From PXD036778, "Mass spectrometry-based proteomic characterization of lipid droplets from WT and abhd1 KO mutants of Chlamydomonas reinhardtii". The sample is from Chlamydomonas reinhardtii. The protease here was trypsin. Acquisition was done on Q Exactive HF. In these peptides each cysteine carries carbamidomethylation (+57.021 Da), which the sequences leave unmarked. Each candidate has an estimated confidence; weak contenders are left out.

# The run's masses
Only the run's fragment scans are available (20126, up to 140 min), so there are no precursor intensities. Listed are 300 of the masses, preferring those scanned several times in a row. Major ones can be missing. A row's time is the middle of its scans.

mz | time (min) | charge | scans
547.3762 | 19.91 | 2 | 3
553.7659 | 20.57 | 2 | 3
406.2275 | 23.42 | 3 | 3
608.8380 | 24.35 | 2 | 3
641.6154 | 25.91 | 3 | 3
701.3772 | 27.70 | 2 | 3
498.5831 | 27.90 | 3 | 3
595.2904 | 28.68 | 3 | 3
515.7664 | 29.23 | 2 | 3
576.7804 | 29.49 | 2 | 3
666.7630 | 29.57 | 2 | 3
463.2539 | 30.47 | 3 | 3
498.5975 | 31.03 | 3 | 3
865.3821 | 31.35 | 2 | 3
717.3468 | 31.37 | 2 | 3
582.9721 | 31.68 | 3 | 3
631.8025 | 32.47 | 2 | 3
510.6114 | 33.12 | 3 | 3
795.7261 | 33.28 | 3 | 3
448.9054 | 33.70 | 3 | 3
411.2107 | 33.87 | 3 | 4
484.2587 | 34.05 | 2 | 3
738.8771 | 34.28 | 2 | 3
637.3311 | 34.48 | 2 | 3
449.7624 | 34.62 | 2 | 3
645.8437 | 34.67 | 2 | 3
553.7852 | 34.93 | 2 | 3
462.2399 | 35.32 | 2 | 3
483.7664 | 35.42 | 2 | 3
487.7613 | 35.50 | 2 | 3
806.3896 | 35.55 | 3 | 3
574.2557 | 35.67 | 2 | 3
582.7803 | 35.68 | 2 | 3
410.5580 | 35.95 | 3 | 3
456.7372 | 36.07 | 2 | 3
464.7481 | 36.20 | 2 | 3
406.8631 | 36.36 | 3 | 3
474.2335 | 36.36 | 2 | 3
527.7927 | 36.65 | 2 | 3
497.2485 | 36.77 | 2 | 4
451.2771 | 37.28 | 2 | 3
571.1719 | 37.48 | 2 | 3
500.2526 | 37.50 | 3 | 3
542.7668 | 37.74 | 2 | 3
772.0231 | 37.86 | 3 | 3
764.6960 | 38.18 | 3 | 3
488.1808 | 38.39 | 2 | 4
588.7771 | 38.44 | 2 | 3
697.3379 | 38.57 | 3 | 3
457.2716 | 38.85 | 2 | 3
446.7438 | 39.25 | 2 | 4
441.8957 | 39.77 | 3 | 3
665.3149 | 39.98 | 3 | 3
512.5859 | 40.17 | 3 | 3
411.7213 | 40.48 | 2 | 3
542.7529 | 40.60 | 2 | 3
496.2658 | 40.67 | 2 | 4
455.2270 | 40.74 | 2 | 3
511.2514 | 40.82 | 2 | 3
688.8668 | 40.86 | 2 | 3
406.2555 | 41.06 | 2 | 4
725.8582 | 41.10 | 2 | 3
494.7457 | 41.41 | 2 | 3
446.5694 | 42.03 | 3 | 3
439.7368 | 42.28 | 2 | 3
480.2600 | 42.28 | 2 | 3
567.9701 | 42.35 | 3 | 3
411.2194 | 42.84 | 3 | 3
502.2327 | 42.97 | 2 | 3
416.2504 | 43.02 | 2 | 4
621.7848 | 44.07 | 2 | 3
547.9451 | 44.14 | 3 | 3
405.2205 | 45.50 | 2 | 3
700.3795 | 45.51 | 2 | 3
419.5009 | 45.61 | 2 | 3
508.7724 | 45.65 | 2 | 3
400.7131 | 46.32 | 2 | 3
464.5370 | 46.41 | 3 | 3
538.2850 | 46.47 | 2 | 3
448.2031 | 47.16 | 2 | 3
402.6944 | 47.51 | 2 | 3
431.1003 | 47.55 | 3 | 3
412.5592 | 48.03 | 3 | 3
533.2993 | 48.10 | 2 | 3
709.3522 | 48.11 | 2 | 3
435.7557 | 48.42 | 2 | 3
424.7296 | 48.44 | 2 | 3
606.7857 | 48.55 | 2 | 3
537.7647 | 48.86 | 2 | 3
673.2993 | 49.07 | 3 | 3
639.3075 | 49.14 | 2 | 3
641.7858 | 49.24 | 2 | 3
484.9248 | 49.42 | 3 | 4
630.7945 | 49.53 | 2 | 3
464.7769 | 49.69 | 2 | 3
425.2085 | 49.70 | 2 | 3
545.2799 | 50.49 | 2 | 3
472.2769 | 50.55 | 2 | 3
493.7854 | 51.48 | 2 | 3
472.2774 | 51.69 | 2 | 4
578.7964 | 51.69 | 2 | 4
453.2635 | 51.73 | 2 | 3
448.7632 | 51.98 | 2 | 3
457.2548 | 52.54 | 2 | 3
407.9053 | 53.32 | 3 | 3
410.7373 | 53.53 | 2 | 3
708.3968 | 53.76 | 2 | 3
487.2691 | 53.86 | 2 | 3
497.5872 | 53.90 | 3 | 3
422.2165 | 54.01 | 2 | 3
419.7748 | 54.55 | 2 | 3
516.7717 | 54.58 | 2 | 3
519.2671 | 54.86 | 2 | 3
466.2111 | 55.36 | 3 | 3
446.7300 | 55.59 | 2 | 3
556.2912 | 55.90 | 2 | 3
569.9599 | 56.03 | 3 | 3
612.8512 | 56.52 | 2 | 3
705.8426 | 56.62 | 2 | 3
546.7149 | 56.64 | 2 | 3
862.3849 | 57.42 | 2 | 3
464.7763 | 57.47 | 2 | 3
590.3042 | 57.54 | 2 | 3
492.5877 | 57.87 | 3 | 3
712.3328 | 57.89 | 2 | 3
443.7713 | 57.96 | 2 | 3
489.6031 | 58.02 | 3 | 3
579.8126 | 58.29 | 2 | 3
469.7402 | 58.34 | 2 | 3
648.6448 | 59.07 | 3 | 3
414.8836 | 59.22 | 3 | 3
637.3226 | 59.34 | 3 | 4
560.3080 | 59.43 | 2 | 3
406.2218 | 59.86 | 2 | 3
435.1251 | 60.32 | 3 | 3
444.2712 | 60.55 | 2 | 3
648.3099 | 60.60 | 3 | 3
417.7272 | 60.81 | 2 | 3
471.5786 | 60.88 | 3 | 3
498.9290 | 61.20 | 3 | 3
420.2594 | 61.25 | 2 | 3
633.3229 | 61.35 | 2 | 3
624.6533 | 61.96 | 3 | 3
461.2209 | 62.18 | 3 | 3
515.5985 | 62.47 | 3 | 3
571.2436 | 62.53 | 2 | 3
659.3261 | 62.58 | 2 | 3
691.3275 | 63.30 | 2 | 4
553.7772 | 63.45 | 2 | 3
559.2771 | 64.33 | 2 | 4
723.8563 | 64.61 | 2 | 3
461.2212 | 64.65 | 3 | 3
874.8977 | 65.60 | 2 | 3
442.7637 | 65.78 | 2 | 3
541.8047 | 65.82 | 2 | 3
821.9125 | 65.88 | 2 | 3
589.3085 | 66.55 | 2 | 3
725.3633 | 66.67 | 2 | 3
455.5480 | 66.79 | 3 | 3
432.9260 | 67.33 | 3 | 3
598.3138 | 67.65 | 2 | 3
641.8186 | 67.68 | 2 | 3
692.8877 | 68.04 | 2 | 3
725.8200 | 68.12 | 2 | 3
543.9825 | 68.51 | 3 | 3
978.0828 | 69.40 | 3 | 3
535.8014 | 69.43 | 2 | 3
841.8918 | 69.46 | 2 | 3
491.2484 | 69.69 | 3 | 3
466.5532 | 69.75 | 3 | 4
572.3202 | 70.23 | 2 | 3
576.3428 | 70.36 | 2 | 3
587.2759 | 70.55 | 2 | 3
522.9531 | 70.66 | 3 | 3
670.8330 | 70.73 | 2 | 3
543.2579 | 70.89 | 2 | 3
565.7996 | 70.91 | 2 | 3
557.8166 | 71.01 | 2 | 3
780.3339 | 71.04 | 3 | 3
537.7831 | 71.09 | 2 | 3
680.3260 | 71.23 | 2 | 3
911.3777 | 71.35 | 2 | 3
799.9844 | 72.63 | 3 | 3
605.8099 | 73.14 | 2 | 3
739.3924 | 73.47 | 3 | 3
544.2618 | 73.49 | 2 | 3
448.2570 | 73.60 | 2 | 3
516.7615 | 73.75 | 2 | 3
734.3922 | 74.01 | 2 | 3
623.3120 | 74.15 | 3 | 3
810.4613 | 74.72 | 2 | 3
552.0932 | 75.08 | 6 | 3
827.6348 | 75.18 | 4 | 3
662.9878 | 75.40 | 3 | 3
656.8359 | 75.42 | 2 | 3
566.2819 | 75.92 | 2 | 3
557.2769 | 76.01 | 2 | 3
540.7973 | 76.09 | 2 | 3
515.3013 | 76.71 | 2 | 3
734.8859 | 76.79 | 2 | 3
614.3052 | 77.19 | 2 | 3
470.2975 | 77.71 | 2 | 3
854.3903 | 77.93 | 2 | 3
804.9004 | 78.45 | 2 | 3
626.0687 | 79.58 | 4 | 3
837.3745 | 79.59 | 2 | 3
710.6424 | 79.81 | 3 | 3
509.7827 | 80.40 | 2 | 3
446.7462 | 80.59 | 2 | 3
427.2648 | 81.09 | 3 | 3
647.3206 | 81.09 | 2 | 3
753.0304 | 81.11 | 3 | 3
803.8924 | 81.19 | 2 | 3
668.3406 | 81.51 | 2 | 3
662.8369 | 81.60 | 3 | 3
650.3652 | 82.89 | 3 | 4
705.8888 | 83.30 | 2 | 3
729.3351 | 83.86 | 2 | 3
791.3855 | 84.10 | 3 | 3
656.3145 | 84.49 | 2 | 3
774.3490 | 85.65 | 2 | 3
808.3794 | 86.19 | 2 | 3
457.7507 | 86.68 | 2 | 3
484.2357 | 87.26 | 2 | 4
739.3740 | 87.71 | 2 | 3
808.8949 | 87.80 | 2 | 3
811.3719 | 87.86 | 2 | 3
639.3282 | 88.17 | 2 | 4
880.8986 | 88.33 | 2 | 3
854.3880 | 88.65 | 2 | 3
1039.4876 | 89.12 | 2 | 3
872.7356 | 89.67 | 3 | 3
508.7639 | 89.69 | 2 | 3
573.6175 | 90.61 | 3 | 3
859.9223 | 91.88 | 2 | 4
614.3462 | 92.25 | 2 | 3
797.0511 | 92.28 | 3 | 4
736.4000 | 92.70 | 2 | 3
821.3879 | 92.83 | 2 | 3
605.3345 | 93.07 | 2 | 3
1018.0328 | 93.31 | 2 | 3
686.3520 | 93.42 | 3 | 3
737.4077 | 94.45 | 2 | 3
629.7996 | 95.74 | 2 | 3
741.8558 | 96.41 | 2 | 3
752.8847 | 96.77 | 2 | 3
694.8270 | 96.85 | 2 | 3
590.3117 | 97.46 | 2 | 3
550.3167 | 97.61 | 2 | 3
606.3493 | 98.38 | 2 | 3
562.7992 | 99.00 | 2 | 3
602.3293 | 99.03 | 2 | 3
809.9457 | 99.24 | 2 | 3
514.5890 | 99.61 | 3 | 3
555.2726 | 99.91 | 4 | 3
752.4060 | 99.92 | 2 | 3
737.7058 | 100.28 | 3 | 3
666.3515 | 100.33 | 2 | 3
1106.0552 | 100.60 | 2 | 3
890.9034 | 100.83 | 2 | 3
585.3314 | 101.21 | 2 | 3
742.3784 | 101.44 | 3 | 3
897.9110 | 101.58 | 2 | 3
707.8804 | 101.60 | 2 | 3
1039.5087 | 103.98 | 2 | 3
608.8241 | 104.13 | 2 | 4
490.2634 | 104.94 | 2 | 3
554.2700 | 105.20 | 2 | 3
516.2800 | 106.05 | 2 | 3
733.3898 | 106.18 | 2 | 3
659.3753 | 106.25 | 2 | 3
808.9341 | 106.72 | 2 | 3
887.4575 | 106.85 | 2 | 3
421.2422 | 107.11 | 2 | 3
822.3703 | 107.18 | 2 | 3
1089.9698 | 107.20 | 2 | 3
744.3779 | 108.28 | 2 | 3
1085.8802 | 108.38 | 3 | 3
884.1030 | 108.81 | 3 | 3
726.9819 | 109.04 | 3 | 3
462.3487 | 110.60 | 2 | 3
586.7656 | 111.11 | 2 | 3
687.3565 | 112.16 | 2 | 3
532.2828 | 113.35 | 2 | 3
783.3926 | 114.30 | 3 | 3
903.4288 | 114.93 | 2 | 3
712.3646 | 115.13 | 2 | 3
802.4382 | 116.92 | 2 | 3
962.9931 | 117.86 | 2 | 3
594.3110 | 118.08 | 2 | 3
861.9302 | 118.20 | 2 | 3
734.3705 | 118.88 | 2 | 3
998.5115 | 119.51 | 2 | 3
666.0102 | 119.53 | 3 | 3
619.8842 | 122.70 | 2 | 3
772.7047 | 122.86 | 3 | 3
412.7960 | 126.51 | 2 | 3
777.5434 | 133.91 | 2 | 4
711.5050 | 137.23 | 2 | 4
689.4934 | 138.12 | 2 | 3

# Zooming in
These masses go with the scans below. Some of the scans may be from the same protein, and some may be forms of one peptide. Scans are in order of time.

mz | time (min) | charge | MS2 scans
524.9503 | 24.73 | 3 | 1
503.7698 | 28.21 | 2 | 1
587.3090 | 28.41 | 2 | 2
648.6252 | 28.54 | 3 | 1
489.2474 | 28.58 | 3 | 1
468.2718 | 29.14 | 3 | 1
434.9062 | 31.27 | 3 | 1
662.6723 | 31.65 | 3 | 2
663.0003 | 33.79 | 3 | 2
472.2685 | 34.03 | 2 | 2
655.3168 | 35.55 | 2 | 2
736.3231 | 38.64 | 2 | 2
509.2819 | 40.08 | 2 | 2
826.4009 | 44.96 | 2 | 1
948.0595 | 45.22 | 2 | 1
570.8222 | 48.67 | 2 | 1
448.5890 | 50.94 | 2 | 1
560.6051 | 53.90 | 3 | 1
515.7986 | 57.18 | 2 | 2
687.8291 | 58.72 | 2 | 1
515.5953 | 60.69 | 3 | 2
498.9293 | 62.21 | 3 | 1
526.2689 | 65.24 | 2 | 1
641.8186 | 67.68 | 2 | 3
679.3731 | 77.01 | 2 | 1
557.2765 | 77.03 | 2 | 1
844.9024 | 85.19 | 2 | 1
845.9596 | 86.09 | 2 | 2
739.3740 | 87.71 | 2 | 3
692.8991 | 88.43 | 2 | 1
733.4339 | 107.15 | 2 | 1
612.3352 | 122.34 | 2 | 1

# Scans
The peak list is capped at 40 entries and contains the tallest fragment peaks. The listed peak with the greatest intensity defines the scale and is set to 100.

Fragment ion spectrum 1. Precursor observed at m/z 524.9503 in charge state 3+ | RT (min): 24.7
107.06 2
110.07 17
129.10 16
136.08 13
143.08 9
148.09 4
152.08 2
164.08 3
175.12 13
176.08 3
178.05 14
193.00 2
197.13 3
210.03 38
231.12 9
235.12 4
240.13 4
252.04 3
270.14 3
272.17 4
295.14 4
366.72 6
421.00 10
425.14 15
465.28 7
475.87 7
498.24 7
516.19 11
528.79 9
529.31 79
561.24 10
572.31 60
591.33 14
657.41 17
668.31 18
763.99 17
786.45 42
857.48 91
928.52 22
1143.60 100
Proposed peptides:
1. AASTVSGAAAEKPTGVR [near certain, 99%]
Source protein: ACT domain-containing protein (CHLRE_18g749447v5, A0A2K3CNJ5)
Interpreted peaks:
* 143.08 = b2
* 175.12 = y1
* 528.79 = y11²⁺
* 529.31 = y5
* 572.31 = y12²⁺
* 657.41 = y6
* 786.45 = y7
* 857.48 = y8
* 928.52 = y9
* 1143.60 = y12

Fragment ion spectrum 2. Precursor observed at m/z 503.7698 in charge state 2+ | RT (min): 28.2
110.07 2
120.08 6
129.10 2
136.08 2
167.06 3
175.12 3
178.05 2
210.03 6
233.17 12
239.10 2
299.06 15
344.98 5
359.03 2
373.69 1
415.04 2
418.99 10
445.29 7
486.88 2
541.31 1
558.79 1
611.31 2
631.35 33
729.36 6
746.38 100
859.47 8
Proposed peptides:
1. FLDGVAASAR [very likely, 90%]
Source protein: Uncharacterized protein (CHLRE_01g026300v5, A0A2K3E6G1)
Interpreted peaks:
* 120.08 = imm(F)
* 175.12 = y1
* 233.17 = a2
* 373.69 = y8²⁺
* 631.35 = y7
* 729.36 = y8-NH3
* 746.38 = y8
* 859.47 = y9

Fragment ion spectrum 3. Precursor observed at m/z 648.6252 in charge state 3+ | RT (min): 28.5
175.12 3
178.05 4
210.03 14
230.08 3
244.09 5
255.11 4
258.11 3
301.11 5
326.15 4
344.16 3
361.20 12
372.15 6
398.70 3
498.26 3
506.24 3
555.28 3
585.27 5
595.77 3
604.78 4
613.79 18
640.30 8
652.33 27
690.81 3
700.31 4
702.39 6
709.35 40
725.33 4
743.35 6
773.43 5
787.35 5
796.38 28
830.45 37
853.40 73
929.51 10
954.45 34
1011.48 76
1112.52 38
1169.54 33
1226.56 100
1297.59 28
Proposed peptides:
1. AGDGASSTAGGTGTGSGPGHWR [near certain, 99%]
Source protein: Uncharacterized protein (CHLRE_07g325756v5, A0A2K3DJI2)
Interpreted peaks:
* 175.12 = y1
* 230.08 = int. GDG
* 244.09 = b3
* 301.11 = b4
* 344.16 = a5
* 361.20 = y2
* 372.15 = b5
* 398.70 = y7²⁺
* 498.26 = y3
* 506.24 = y10²⁺
* 555.28 = y4
* 585.27 = y12²⁺
* 604.78 = y13-H2O²⁺
* 613.79 = y13²⁺
* 640.30 = y14-H2O²⁺
* 652.33 = y5
* 709.35 = y6
* 743.35 = y16²⁺
* 796.38 = y7
* 853.40 = y8
* 954.45 = y9
* 1011.48 = y10
* 1112.52 = y11
* 1169.54 = y12
* 1226.56 = y13
* 1297.59 = y14

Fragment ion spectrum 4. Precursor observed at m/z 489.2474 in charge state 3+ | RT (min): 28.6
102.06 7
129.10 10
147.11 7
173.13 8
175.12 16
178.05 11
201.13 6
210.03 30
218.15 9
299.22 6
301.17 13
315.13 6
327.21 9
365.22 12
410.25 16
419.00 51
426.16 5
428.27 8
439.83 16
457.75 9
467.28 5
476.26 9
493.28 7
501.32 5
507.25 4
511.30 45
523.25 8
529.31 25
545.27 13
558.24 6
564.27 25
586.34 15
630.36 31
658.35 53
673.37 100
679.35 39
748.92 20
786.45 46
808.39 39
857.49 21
Proposed peptides:
1. RAVTTEEGEQFAK [near certain, 99%]
Source protein: GTP-binding protein YPTC4 (YPTC4, Q39570)
Interpreted peaks:
* 102.06 = imm(E)
* 129.10 = y1-H2O
* 147.11 = y1
* 201.13 = y2-NH3
* 218.15 = y2
* 299.22 = a3
* 315.13 = int. GEQ
* 327.21 = b3
* 365.22 = y3
* 410.25 = b4-H2O
* 428.27 = b4
* 476.26 = y4-NH3
* 493.28 = y4
* 501.32 = a5
* 511.30 = b5-H2O
* 529.31 = b5
* 630.36 = a6
* 658.35 = b6
* 679.35 = y6
* 808.39 = y7

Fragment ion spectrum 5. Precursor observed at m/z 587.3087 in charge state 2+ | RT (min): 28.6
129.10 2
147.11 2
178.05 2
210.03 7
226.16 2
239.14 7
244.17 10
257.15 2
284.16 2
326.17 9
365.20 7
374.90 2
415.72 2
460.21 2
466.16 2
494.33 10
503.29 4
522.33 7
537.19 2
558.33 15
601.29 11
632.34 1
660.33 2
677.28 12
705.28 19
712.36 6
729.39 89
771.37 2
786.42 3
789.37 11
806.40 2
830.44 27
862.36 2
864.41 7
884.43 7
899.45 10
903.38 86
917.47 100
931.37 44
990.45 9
Proposed peptides:
1. (ac)-TISTPEREAK [near certain, 99%]
Source protein: Photosystem I P700 chlorophyll a apoprotein A1 (psaA, P12154)
Interpreted peaks:
* 129.10 = y1-H2O
* 147.11 = y1
* 239.14 = b2-H2O
* 257.15 = b2
* 326.17 = b3-H2O
* 365.20 = y6²⁺
* 415.72 = y7²⁺
* 503.29 = y4
* 712.36 = y6-NH3
* 729.39 = y6
* 830.44 = y7
* 917.47 = y8

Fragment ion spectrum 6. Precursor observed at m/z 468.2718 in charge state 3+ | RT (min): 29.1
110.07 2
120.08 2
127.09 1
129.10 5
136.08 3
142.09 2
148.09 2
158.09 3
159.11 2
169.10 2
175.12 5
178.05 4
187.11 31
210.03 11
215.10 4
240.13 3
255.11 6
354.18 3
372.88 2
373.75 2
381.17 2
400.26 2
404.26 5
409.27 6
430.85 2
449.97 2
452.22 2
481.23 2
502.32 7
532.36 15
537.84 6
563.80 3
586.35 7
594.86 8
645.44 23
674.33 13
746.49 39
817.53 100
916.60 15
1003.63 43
Proposed peptides:
1. DVNASVATIKTKR [near certain, 99%]
Source protein: Tubulin alpha-2 chain (TUBA2, P09205) (or a close relative)
Interpreted peaks:
* 158.09 = y1-NH3
* 175.12 = y1
* 187.11 = a2
* 215.10 = b2
* 373.75 = y6²⁺
* 400.26 = y7-H2O²⁺
* 404.26 = y3
* 409.27 = y7²⁺
* 502.32 = y9²⁺
* 532.36 = y4
* 537.84 = y10²⁺
* 586.35 = y11-NH3²⁺
* 594.86 = y11²⁺
* 645.44 = y5
* 746.49 = y6
* 817.53 = y7
* 916.60 = y8
* 1003.63 = y9

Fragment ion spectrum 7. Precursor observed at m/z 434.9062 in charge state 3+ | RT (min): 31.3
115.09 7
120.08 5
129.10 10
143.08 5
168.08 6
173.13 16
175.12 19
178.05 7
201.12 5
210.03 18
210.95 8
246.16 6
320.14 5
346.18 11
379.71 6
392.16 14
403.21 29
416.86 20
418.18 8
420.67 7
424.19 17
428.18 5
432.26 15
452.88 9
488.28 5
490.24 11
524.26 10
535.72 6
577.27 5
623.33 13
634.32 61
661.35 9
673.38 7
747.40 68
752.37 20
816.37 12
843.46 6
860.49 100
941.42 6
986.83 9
Proposed peptides:
1. AAGSGVLLSDKER [near certain, 99%]
Source protein: NAD(P)-binding domain-containing protein (CHLRE_06g269050v5, A0A2K3DN68)
Interpreted peaks:
* 115.09 = a2
* 143.08 = b2
* 173.13 = int. LS-CO
* 175.12 = y1
* 201.12 = int. LS
* 432.26 = y3
* 634.32 = y5
* 747.40 = y6
* 843.46 = y7-NH3
* 860.49 = y7

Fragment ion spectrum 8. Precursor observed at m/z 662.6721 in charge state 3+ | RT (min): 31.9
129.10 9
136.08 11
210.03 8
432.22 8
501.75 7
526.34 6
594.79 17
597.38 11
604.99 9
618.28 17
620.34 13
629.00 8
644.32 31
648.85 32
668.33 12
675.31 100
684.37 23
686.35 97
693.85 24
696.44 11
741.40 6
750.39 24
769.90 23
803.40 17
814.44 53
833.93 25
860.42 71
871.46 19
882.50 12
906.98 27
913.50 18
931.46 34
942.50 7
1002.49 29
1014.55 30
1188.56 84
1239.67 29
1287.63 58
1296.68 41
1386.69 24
Proposed peptides:
1. VGYGAGNAGPQTVKPGEGGAAK [very likely, 90%]
Source protein: a variant or close relative of GTP-binding protein YPTC4 (YPTC4, Q39570)
Interpreted peaks:
* 129.10 = a2
* 136.08 = imm(Y)
* 620.34 = y13²⁺
* 648.85 = y14²⁺
* 668.33 = y8-H2O
* 684.37 = y15²⁺
* 686.35 = y8
* 741.40 = y16²⁺
* 769.90 = y17²⁺
* 814.44 = y9
* 833.93 = y19²⁺
* 913.50 = y10
* 1014.55 = y11
* 1239.67 = y13
* 1296.68 = y14
Probably mixed in: VAAGGKLVVGEAAGKGGEAEGR, 3+, precursor 661.69. Ions: y4 432.22, y6 618.28, y7 675.31, b8 696.44, y8 803.40, y9 860.42, y10 931.46, y11 1002.49, y13 1188.56, y14 1287.63, y15 1386.69

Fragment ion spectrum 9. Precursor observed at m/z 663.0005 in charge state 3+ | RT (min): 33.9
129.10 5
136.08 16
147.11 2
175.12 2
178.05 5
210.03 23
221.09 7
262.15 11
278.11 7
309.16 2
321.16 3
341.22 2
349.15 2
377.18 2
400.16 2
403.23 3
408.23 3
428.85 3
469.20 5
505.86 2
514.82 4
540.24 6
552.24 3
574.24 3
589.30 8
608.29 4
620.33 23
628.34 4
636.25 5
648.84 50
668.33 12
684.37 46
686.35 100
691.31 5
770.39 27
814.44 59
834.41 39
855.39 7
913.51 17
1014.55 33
Compared with scan 8, the neutral mass is about 0.99 Da heavier. Recurring here: that scan's y8, y9, y10, y11, y13²⁺, y14²⁺ and y15²⁺. Moved by the same mass, divided by the ion's charge: that scan's y17²⁺ to 770.39, y19²⁺ to 834.41.
Proposed peptides:
1. VGYGAGN(deam)AGPQTVKPGEGGAAK [near certain, 98%]
Source protein: a variant or close relative of GTP-binding protein YPTC4 (YPTC4, Q39570)
Interpreted peaks:
* 129.10 = a2
* 136.08 = imm(Y)
* 147.11 = y1
* 221.09 = int. GY
* 278.11 = int. GYG
* 349.15 = int. GYGA
* 377.18 = b4
* 403.23 = y5
* 469.20 = int. PGEGGA
* 589.30 = y7
* 620.33 = y13²⁺
* 648.84 = y14²⁺
* 668.33 = y8-H2O
* 684.37 = y15²⁺
* 686.35 = y8
* 691.31 = b8
* 770.39 = y17²⁺
* 814.44 = y9
* 834.41 = y19²⁺
* 913.51 = y10
* 1014.55 = y11

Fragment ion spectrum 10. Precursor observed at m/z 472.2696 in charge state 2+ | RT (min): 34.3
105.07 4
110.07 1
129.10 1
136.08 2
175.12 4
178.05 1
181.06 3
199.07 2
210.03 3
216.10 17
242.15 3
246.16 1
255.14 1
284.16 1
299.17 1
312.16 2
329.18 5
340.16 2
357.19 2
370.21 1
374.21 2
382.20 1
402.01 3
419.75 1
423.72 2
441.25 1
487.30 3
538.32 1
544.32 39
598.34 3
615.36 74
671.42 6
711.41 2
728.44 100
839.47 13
Proposed peptides:
1. SQLQQLAR [likely, 80%]
2. other [long shot, 20%]
Source protein: Membrin (CHLRE_12g554200v5, A0A2K3D5X8), if the peptide is right
Interpreted peaks:
* 175.12 = y1
* 199.07 = b2-NH3
* 216.10 = b2
* 242.15 = int. QL
* 246.16 = y2
* 312.16 = b3-NH3
* 329.18 = b3
* 370.21 = int. QLQ
* 487.30 = y4
* 598.34 = y5-NH3
* 615.36 = y5
* 711.41 = y6-NH3
* 728.44 = y6
* 839.47 = y7-NH3

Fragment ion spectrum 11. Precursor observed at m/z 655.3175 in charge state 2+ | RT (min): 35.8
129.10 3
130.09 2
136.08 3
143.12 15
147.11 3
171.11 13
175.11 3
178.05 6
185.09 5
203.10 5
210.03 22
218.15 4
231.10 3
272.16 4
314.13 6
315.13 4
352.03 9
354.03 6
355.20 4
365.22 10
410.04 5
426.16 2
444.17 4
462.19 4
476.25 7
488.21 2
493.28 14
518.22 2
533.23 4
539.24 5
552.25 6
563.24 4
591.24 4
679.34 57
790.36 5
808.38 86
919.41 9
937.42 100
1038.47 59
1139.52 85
Relative to scan 4, this peptide measures about 156.10 Da lighter. Shared peaks include that scan's y1, y2, y3, y4, y6 and y7. Moved by the same mass: that scan's b3 to 171.11 (b2 here), b4 to 272.16 (b3 here).
Proposed peptides:
1. AVTTEEGEQFAK [near certain, 99%]
Source protein: GTP-binding protein YPTC4 (YPTC4, Q39570)
Interpreted peaks:
* 129.10 = y1-H2O
* 130.09 = y1-NH3
* 143.12 = a2
* 147.11 = y1
* 171.11 = b2
* 175.11 = int. TT-CO
* 185.09 = int. TT-H2O
* 203.10 = int. TT
* 218.15 = y2
* 231.10 = int. TE
* 272.16 = b3
* 315.13 = int. GEQ
* 355.20 = b4-H2O
* 365.22 = y3
* 444.17 = int. EGEQ
* 476.25 = y4-NH3
* 493.28 = y4
* 679.34 = y6
* 790.36 = y7-H2O
* 808.38 = y7
* 919.41 = y8-H2O
* 937.42 = y8
* 1038.47 = y9
* 1139.52 = y10

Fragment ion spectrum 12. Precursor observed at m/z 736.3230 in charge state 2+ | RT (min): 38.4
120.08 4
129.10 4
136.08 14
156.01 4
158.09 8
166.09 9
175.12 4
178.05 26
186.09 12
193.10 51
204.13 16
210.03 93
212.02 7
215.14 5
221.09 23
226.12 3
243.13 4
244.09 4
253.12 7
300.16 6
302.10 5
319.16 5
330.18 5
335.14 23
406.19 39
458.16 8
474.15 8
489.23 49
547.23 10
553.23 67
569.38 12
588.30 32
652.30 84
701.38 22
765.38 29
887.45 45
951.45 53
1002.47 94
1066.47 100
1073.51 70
Proposed peptides:
1. GYNADGELVM(ox)SDGK [near certain, 99%]
Source protein: Ammonium transporter (Q8LJU0)
Interpreted peaks:
* 129.10 = y1-H2O
* 136.08 = imm(Y)
* 158.09 = int. NA-CO
* 186.09 = int. NA
* 193.10 = a2
* 204.13 = y2
* 215.14 = int. EL-CO
* 221.09 = b2
* 243.13 = int. EL
* 244.09 = int. ADG
* 300.16 = int. GEL
* 302.10 = int. DGE
* 319.16 = y3
* 335.14 = b3
* 489.23 = y5-CH4SO
* 553.23 = y5
* 588.30 = y6-CH4SO
* 652.30 = y6
* 701.38 = y7-CH4SO
* 765.38 = y7
* 887.45 = y9-CH4SO
* 951.45 = y9
* 1002.47 = y10-CH4SO
* 1073.51 = y11-CH4SO

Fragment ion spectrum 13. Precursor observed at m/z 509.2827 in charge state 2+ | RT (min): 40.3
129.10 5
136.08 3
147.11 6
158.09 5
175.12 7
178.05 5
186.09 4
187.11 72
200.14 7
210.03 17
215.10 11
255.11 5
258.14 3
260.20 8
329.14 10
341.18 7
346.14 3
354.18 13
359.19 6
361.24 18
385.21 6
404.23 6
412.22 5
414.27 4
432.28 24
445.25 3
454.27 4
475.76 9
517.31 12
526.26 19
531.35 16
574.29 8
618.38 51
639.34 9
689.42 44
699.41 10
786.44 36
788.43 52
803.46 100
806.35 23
Relative to scan 6, the neutral mass is about 385.24 Da lighter. Recurring here: scan 6's b2. Moved by the same mass: that scan's y4 to 147.11 (y1 here), y5 to 260.20 (y2 here), y6 to 361.24 (y3 here), y7 to 432.28 (y4 here), y8 to 531.35 (y5 here).
Proposed peptides:
1. DVNASVATIK [near certain, 99%]
Source protein: Tubulin alpha-2 chain (TUBA2, P09205) (or a close relative)
Interpreted peaks:
* 129.10 = y1-H2O
* 147.11 = y1
* 158.09 = int. NA-CO
* 186.09 = int. NA
* 187.11 = a2
* 215.10 = b2
* 258.14 = int. ASV
* 260.20 = y2
* 329.14 = b3
* 359.19 = int. SVAT
* 361.24 = y3
* 414.27 = y4-H2O
* 432.28 = y4
* 531.35 = y5
* 618.38 = y6
* 689.42 = y7
* 786.44 = y8-NH3
* 803.46 = y8

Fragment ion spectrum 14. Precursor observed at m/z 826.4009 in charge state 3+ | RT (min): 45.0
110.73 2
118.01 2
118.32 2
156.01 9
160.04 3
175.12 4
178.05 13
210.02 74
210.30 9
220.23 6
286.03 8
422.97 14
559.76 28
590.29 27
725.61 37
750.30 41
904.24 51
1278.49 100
Proposed peptides: no confident match

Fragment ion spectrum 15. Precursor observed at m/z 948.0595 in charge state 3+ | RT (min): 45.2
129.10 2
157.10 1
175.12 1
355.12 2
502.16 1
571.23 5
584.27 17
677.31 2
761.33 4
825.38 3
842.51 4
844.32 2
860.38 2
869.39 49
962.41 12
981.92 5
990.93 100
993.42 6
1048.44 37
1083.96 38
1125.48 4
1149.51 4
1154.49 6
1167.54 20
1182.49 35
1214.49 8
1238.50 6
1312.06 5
Proposed peptides:
1. GVEEGGM(ox)ADGGEPSAEADGVGESEYRDR [very likely, 90%]
Source protein: Uncharacterized protein (CHLRE_07g325756v5, A0A2K3DJI2)
Interpreted peaks:
* 129.10 = a2
* 157.10 = b2
* 175.12 = y1
* 571.23 = int. PSAEAD
* 584.27 = y10²⁺
* 677.31 = y12²⁺
* 825.38 = y6
* 844.32 = b9-H2O
* 860.38 = y16-H2O²⁺
* 869.39 = y16²⁺
* 962.41 = y18²⁺
* 981.92 = y19-H2O²⁺
* 990.93 = y19²⁺
* 1048.44 = y20²⁺
* 1083.96 = y21²⁺
* 1167.54 = y10
* 1214.49 = y24²⁺

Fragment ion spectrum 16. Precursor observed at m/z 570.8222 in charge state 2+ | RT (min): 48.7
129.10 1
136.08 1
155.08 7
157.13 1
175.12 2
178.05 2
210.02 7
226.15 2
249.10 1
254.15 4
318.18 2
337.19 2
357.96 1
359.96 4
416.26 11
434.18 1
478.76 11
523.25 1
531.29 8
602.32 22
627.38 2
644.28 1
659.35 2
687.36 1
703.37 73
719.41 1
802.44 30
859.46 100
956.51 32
Proposed peptides:
1. LAPGVTADQLR [near certain, 99%]
Source protein: Probable N-acetyl-gamma-glutamyl-phosphate reductase, chloroplastic (CHLRE_03g146187v5, A8J2X6)
Interpreted peaks:
* 155.08 = int. PG
* 157.13 = a2
* 175.12 = y1
* 254.15 = int. PGV
* 416.26 = y3
* 478.76 = y9²⁺
* 531.29 = y4
* 602.32 = y5
* 703.37 = y6
* 802.44 = y7
* 859.46 = y8
* 956.51 = y9

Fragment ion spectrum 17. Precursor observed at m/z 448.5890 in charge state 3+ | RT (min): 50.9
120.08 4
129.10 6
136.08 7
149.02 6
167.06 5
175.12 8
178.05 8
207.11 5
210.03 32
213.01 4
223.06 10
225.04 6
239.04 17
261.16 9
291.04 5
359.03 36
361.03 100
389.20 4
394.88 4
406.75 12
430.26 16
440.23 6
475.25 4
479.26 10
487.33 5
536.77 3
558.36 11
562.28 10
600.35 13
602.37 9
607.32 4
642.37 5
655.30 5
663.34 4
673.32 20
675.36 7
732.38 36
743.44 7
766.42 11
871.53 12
Proposed peptides:
1. KVDGDGTIALINK [very likely, 90%]
Source protein: NAD(P)-binding domain-containing protein (CHLRE_06g269050v5, A0A2K3DN68)
Interpreted peaks:
* 129.10 = y1-H2O
* 261.16 = y2
* 406.75 = y8-NH3²⁺
* 487.33 = y4
* 558.36 = y5
* 655.30 = b7-H2O
* 673.32 = b7

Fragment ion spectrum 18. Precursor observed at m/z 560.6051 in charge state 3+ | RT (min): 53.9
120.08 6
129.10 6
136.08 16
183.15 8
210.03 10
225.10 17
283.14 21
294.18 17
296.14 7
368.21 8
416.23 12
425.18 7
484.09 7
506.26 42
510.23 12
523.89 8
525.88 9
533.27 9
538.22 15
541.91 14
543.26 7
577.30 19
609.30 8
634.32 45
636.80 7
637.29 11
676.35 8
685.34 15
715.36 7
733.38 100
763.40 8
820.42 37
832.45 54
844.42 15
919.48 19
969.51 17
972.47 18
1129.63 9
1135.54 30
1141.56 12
Proposed peptides:
1. YFVEGDHVVTAEASR [near certain, 99%]
Source protein: NADH-ubiquinone oxidoreductase chain 3 (CHLRE_08g378900v5, Q6V502)
Interpreted peaks:
* 120.08 = imm(F)
* 136.08 = imm(Y)
* 283.14 = a2
* 533.27 = y5
* 634.32 = y6
* 685.34 = y13²⁺
* 733.38 = y7
* 832.45 = y8
* 969.51 = y9
* 1141.56 = y11

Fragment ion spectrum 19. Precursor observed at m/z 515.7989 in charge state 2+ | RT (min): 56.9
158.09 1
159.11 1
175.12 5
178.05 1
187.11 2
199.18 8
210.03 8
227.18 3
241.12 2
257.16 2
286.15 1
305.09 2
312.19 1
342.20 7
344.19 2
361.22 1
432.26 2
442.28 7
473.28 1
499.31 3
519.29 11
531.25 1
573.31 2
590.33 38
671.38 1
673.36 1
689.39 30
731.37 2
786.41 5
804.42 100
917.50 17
Proposed peptides:
1. LLDVASASVR [near certain, 99%]
Source protein: Uncharacterized protein (CHLRE_10g420000v5, A0A2K3D943)
Interpreted peaks:
* 158.09 = y1-NH3
* 159.11 = int. SV-CO
* 175.12 = y1
* 187.11 = int. SV
* 199.18 = a2
* 227.18 = b2
* 257.16 = y2-NH3
* 342.20 = b3
* 344.19 = y3-NH3
* 361.22 = y3
* 432.26 = y4
* 519.29 = y5
* 573.31 = y6-NH3
* 590.33 = y6
* 671.38 = y7-H2O
* 689.39 = y7
* 786.41 = y8-H2O
* 804.42 = y8
* 917.50 = y9

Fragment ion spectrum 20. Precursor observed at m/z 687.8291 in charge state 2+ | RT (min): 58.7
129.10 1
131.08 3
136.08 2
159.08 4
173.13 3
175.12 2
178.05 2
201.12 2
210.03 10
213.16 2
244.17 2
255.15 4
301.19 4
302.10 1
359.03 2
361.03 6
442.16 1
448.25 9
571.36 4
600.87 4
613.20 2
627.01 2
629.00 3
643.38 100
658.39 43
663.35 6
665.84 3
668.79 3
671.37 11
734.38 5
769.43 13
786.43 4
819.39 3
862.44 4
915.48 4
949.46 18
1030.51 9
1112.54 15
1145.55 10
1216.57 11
Proposed peptides:
1. SAADDEQPLFGPK [near certain, 99%]
Source protein: Uncharacterized protein (CHLRE_10g445750v5, A0A2K3DAU4)
Interpreted peaks:
* 129.10 = y1-H2O
* 131.08 = a2
* 159.08 = b2
* 244.17 = y2
* 301.19 = y3
* 302.10 = int. ADD
* 442.16 = b5-H2O
* 448.25 = y4
* 658.39 = y6
* 769.43 = y7-NH3
* 915.48 = y8
* 1030.51 = y9
* 1145.55 = y10
* 1216.57 = y11

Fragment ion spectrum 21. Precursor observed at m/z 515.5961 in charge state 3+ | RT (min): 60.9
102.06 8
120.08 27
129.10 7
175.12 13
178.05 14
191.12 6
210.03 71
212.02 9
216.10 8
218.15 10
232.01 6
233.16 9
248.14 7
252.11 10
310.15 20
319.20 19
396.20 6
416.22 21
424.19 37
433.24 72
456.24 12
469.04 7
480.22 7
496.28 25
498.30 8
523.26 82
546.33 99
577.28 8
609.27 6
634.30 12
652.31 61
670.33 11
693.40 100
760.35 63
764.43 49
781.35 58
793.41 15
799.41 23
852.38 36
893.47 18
Proposed peptides:
1. TAHNVEEAFINTAK [near certain, 99%]
Source protein: GTP-binding protein YPTC4 (YPTC4, Q39570)
Interpreted peaks:
* 102.06 = imm(E)
* 120.08 = imm(F)
* 129.10 = y1-H2O
* 216.10 = int. NT
* 218.15 = y2
* 252.11 = int. HN
* 310.15 = b3
* 319.20 = y3
* 396.20 = a4
* 416.22 = y4-NH3
* 424.19 = b4
* 433.24 = y4
* 480.22 = int. HNVE
* 523.26 = b5
* 546.33 = y5
* 652.31 = b6
* 693.40 = y6
* 764.43 = y7
* 781.35 = b7
* 852.38 = b8
* 893.47 = y8

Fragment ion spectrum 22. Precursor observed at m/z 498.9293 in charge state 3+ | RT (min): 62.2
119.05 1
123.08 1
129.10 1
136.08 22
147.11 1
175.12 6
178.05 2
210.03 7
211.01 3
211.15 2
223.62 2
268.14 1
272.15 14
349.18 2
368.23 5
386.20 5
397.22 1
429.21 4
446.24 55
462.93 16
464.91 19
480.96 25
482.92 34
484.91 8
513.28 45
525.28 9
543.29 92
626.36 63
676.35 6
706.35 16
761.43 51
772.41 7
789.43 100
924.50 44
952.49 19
Proposed peptides:
1. QRLDLYYPPSSR [near certain, 99%]
Source protein: protein-S-isoprenylcysteine alpha-carbonyl methylesterase (CHLRE_02g119050v5, A0A2K3E3N0)
Interpreted peaks:
* 136.08 = imm(Y)
* 175.12 = y1
* 223.62 = y4²⁺
* 268.14 = b2-NH3
* 272.15 = y5²⁺
* 349.18 = y3
* 429.21 = y4-NH3
* 446.24 = y4
* 513.28 = b4
* 525.28 = b8²⁺
* 543.29 = y5
* 626.36 = b5
* 706.35 = y6
* 761.43 = a6
* 789.43 = b6
* 924.50 = a7
* 952.49 = b7

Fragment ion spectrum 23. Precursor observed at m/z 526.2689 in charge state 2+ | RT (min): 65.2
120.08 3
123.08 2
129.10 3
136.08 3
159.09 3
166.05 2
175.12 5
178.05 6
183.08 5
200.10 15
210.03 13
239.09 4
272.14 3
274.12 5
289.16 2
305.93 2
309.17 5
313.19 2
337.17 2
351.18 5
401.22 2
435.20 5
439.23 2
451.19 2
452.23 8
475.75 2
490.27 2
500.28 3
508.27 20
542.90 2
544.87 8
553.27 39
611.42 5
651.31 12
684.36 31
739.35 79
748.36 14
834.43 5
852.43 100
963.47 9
Proposed peptides:
1. AQLWTYGGR [near certain, 99%]
Source protein: Uncharacterized protein (CHLRE_07g325756v5, A0A2K3DJI2)
Interpreted peaks:
* 136.08 = imm(Y)
* 159.09 = imm(W)
* 175.12 = y1
* 183.08 = b2-NH3
* 200.10 = b2
* 272.14 = y3-NH3
* 289.16 = y3
* 313.19 = b3
* 401.22 = int. LWT
* 435.20 = y4-NH3
* 452.23 = y4
* 553.27 = y5
* 739.35 = y6
* 834.43 = y7-H2O
* 852.43 = y7
* 963.47 = y8-NH3

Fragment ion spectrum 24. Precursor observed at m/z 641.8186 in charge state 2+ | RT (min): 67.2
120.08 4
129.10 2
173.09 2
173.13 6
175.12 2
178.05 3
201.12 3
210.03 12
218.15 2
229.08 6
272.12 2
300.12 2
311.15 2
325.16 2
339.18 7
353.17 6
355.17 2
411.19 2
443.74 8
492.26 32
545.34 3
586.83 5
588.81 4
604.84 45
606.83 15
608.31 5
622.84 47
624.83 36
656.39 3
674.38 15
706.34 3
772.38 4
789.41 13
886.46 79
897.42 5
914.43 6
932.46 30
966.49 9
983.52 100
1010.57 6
Proposed peptides:
1. (ac)-ADAPPDELAVSR [near certain, 99%]
Source protein: UBX domain-containing protein (CHLRE_03g200100v5, A0A2K3DZI1)
Interpreted peaks:
* 175.12 = y1
* 229.08 = b2
* 272.12 = a3
* 300.12 = b3
* 443.74 = y8²⁺
* 492.26 = y9²⁺
* 545.34 = y5
* 674.38 = y6
* 772.38 = y7-NH3
* 789.41 = y7
* 886.46 = y8
* 966.49 = y9-NH3
* 983.52 = y9

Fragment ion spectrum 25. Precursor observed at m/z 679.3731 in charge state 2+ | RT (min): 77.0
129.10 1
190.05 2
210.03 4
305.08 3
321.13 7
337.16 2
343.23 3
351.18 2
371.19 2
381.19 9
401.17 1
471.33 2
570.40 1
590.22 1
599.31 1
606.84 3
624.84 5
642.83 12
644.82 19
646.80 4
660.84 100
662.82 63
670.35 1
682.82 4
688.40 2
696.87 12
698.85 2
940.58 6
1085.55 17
Proposed peptides:
1. (ac)-M(ox)DLGDVVVKPVK [very likely, 90%]
Source protein: Uncharacterized protein EZY23 (EZY23, A2PZD3)
Interpreted peaks:
* 129.10 = y1-H2O
* 190.05 = b1
* 305.08 = b2
* 343.23 = y3
* 471.33 = y4
* 570.40 = y5
* 590.22 = b5
* 940.58 = y9

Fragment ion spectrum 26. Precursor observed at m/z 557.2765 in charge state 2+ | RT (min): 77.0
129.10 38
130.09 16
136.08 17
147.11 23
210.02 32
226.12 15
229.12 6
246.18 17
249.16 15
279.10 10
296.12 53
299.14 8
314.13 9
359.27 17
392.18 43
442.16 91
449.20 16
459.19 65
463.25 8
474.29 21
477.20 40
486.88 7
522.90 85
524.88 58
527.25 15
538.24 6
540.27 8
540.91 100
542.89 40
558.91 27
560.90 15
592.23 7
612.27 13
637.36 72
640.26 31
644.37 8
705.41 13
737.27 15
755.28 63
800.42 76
Proposed peptides: no peptide assigned

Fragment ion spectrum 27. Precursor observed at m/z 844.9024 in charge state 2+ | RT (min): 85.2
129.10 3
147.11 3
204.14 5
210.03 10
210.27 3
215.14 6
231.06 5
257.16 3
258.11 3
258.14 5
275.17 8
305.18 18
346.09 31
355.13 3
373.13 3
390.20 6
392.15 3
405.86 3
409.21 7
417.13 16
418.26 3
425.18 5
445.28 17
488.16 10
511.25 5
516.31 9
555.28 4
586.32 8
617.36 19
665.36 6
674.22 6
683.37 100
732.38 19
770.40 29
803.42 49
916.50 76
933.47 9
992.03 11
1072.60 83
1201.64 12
Proposed peptides:
1. DDDAAEGVLADTAGIQK [near certain, 99%]
Source protein: Uncharacterized protein (CHLRE_16g691327v5, A0A2K3CWA7)
Interpreted peaks:
* 129.10 = y1-H2O
* 147.11 = y1
* 231.06 = b2
* 257.16 = y2-H2O
* 258.11 = int. DAA
* 258.14 = y2-NH3
* 275.17 = y2
* 346.09 = b3
* 373.13 = int. DDAA
* 417.13 = b4
* 445.28 = y4
* 488.16 = b5
* 516.31 = y5
* 617.36 = y6
* 674.22 = b7
* 732.38 = y7
* 803.42 = y8
* 916.50 = y9
* 1072.60 = y11
* 1201.64 = y12

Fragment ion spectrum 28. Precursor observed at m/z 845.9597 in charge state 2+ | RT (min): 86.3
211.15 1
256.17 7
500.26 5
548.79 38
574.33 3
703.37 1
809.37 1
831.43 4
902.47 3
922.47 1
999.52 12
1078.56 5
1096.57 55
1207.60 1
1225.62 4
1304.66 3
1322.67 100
Proposed peptides:
1. AALLPEPPAGAEGSAAIR [near certain, 99%]
Source protein: UBX domain-containing protein (CHLRE_03g200100v5, A0A2K3DZI1)
Interpreted peaks:
* 211.15 = int. LP
* 256.17 = b3
* 500.26 = y11²⁺
* 548.79 = y12²⁺
* 574.33 = y6
* 703.37 = y7
* 831.43 = y9
* 902.47 = y10
* 999.52 = y11
* 1078.56 = y12-H2O
* 1096.57 = y12
* 1207.60 = y13-H2O
* 1225.62 = y13
* 1304.66 = y14-H2O
* 1322.67 = y14

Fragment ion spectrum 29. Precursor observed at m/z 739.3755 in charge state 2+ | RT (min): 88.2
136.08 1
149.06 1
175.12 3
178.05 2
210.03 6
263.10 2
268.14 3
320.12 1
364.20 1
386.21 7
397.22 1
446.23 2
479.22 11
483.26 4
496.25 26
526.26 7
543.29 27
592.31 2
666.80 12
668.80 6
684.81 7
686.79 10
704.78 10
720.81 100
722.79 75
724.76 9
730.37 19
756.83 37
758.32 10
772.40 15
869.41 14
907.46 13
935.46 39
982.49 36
Against scan 22, the neutral mass is about 17.03 Da lighter. The peaks in common include that scan's y1, y4 and y5. Moved by the same mass: scan 22's b4 to 496.25, b6 to 772.40, b7 to 935.46.
Proposed peptides:
1. (pyro)-QRLDLYYPPSSR [near certain, 99%]
Source protein: protein-S-isoprenylcysteine alpha-carbonyl methylesterase (CHLRE_02g119050v5, A0A2K3E3N0)
Interpreted peaks:
* 136.08 = imm(Y)
* 175.12 = y1
* 268.14 = b2
* 364.20 = b3-NH3
* 446.23 = y4
* 479.22 = b4-NH3
* 496.25 = b4
* 526.26 = y5-NH3
* 543.29 = y5
* 592.31 = b5-NH3
* 730.37 = parent-H2O²⁺
* 772.40 = b6
* 869.41 = y7
* 907.46 = a7
* 935.46 = b7
* 982.49 = y8

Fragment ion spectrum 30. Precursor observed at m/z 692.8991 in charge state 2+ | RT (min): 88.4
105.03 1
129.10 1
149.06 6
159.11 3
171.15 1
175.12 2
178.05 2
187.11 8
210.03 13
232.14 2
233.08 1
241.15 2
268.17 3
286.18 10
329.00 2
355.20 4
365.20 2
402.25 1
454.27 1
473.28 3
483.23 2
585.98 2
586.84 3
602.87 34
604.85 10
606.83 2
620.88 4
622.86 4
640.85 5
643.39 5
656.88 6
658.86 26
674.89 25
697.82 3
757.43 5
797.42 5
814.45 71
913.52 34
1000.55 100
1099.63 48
Proposed peptides:
1. SVVVSVGNGLAAVGR [near certain, 99%]
Source protein: Mitochondrial proton/calcium exchanger protein (CHLRE_15g639150v5, A0A2K3CWS2)
Interpreted peaks:
* 159.11 = a2
* 175.12 = y1
* 187.11 = b2
* 232.14 = y2
* 268.17 = b3-H2O
* 286.18 = b3
* 402.25 = y4
* 454.27 = b5-H2O
* 473.28 = y5
* 643.39 = y7
* 757.43 = y8
* 797.42 = y9-NH3
* 814.45 = y9
* 913.52 = y10
* 1000.55 = y11
* 1099.63 = y12

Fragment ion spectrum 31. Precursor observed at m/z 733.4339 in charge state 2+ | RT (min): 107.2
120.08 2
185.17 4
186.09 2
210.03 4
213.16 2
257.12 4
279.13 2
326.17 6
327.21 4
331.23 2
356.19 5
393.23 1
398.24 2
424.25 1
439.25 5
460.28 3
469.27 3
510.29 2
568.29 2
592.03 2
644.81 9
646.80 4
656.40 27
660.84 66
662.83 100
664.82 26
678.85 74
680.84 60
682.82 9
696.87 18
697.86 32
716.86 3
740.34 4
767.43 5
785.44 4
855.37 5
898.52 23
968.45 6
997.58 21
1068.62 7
Proposed peptides:
1. LVNAAVLEPVELAK [near certain, 99%]
Source protein: Uncharacterized protein (CHLRE_07g325756v5, A0A2K3DJI2)
Interpreted peaks:
* 185.17 = a2
* 213.16 = b2
* 327.21 = b3
* 331.23 = y3
* 393.23 = y7²⁺
* 398.24 = b4
* 460.28 = y4
* 469.27 = b5
* 656.40 = y6
* 767.43 = y7-H2O
* 785.44 = y7
* 898.52 = y8
* 997.58 = y9
* 1068.62 = y10

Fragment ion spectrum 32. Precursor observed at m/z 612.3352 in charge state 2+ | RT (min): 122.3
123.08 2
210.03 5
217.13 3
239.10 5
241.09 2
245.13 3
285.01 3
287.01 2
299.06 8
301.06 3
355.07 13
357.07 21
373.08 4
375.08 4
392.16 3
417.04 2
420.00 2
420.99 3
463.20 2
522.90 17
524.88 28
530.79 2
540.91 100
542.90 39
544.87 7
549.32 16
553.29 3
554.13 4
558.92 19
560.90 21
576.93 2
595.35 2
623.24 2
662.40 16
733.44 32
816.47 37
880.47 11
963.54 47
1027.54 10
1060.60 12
Proposed peptides:
1. VPFM(ox)ALGLGFR [near certain, 99%]
Source protein: UBX domain-containing protein (CHLRE_03g200100v5, A0A2K3DZI1)
Interpreted peaks:
* 549.32 = y5
* 662.40 = y6
* 733.44 = y7
* 816.47 = y8-CH4SO
* 880.47 = y8
* 963.54 = y9-CH4SO
* 1027.54 = y9
* 1060.60 = y10-CH4SO

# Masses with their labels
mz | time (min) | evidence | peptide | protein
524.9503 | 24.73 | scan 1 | AASTVSGAAAEKPTGVR | ACT domain-containing protein (A0A2K3CNJ5)
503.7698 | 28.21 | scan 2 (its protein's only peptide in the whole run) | FLDGVAASAR | Uncharacterized protein (A0A2K3E6G1) (rests on one peptide)
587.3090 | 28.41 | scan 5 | (ac)-TISTPEREAK | psaA
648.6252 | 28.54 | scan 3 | AGDGASSTAGGTGTGSGPGHWR | Uncharacterized protein (A0A2K3DJI2)
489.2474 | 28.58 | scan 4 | RAVTTEEGEQFAK | YPTC4
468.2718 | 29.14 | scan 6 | DVNASVATIKTKR | TUBA2 (or a close relative)
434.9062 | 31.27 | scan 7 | AAGSGVLLSDKER | NAD(P)-binding domain-containing protein (A0A2K3DN68)
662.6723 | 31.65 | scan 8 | VGYGAGNAGPQTVKPGEGGAAK | a variant or close relative of YPTC4
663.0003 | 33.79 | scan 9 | VGYGAGN(deam)AGPQTVKPGEGGAAK | a variant or close relative of YPTC4
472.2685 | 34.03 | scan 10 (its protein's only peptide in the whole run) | SQLQQLAR (uncertain) | Membrin (A0A2K3D5X8), if the peptide is right (rests on one peptide)
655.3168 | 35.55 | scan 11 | AVTTEEGEQFAK | YPTC4
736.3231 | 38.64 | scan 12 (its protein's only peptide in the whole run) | GYNADGELVM(ox)SDGK | Ammonium transporter (Q8LJU0) (rests on one peptide)
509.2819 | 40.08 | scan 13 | DVNASVATIK | TUBA2 (or a close relative)
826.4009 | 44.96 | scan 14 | unlabelled | -
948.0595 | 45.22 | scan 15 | GVEEGGM(ox)ADGGEPSAEADGVGESEYRDR | Uncharacterized protein (A0A2K3DJI2)
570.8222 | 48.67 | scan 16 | LAPGVTADQLR | Probable N-acetyl-gamma-glutamyl-phosphate reductase, chloroplastic (A8J2X6)
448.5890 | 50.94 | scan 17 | KVDGDGTIALINK | NAD(P)-binding domain-containing protein (A0A2K3DN68)
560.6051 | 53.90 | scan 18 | YFVEGDHVVTAEASR | NADH-ubiquinone oxidoreductase chain 3 (Q6V502)
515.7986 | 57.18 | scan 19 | LLDVASASVR | Uncharacterized protein (A0A2K3D943)
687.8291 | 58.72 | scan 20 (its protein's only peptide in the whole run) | SAADDEQPLFGPK | Uncharacterized protein (A0A2K3DAU4) (rests on one peptide)
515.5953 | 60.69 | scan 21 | TAHNVEEAFINTAK | YPTC4
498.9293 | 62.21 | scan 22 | QRLDLYYPPSSR | protein-S-isoprenylcysteine alpha-carbonyl methylesterase (A0A2K3E3N0)
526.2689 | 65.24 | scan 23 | AQLWTYGGR | Uncharacterized protein (A0A2K3DJI2)
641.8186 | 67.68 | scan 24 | (ac)-ADAPPDELAVSR | UBX domain-containing protein (A0A2K3DZI1)
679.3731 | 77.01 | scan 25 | (ac)-M(ox)DLGDVVVKPVK | EZY23
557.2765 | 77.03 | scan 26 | unlabelled | -
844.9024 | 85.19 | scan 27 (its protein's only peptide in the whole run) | DDDAAEGVLADTAGIQK | Uncharacterized protein (A0A2K3CWA7) (rests on one peptide)
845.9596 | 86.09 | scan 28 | AALLPEPPAGAEGSAAIR | UBX domain-containing protein (A0A2K3DZI1)
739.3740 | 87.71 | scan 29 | (pyro)-QRLDLYYPPSSR | protein-S-isoprenylcysteine alpha-carbonyl methylesterase (A0A2K3E3N0)
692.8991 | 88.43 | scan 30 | SVVVSVGNGLAAVGR | Mitochondrial proton/calcium exchanger protein (A0A2K3CWS2)
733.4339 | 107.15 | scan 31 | LVNAAVLEPVELAK | Uncharacterized protein (A0A2K3DJI2)
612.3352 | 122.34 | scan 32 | VPFM(ox)ALGLGFR | UBX domain-containing protein (A0A2K3DZI1)

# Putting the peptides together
- Scans 3, 15, 23 and 31: 4 peptides of Uncharacterized protein (CHLRE_07g325756v5, A0A2K3DJI2). These scans cover residues 144-157, 338-346, 469-496 and 503-524 of its 1643 residues.
- Scans 4, 8, 9, 11 and 21: 4 peptides of GTP-binding protein YPTC4 (YPTC4, Q39570) or of its close relatives.
- Scans 6 and 13: 2 peptides of Tubulin alpha-2 chain (TUBA2, P09205). These scans cover residues 327-339 of its 451 residues. Each could also come from a close relative.
- Scans 7 and 17: 2 peptides of NAD(P)-binding domain-containing protein (CHLRE_06g269050v5, A0A2K3DN68). These scans cover residues 194-206 and 441-453 of its 898 residues.
- Scans 24, 28 and 32: 3 peptides of UBX domain-containing protein (CHLRE_03g200100v5, A0A2K3DZI1). These scans cover residues 2-13, 133-143 and 425-442 of its 517 residues.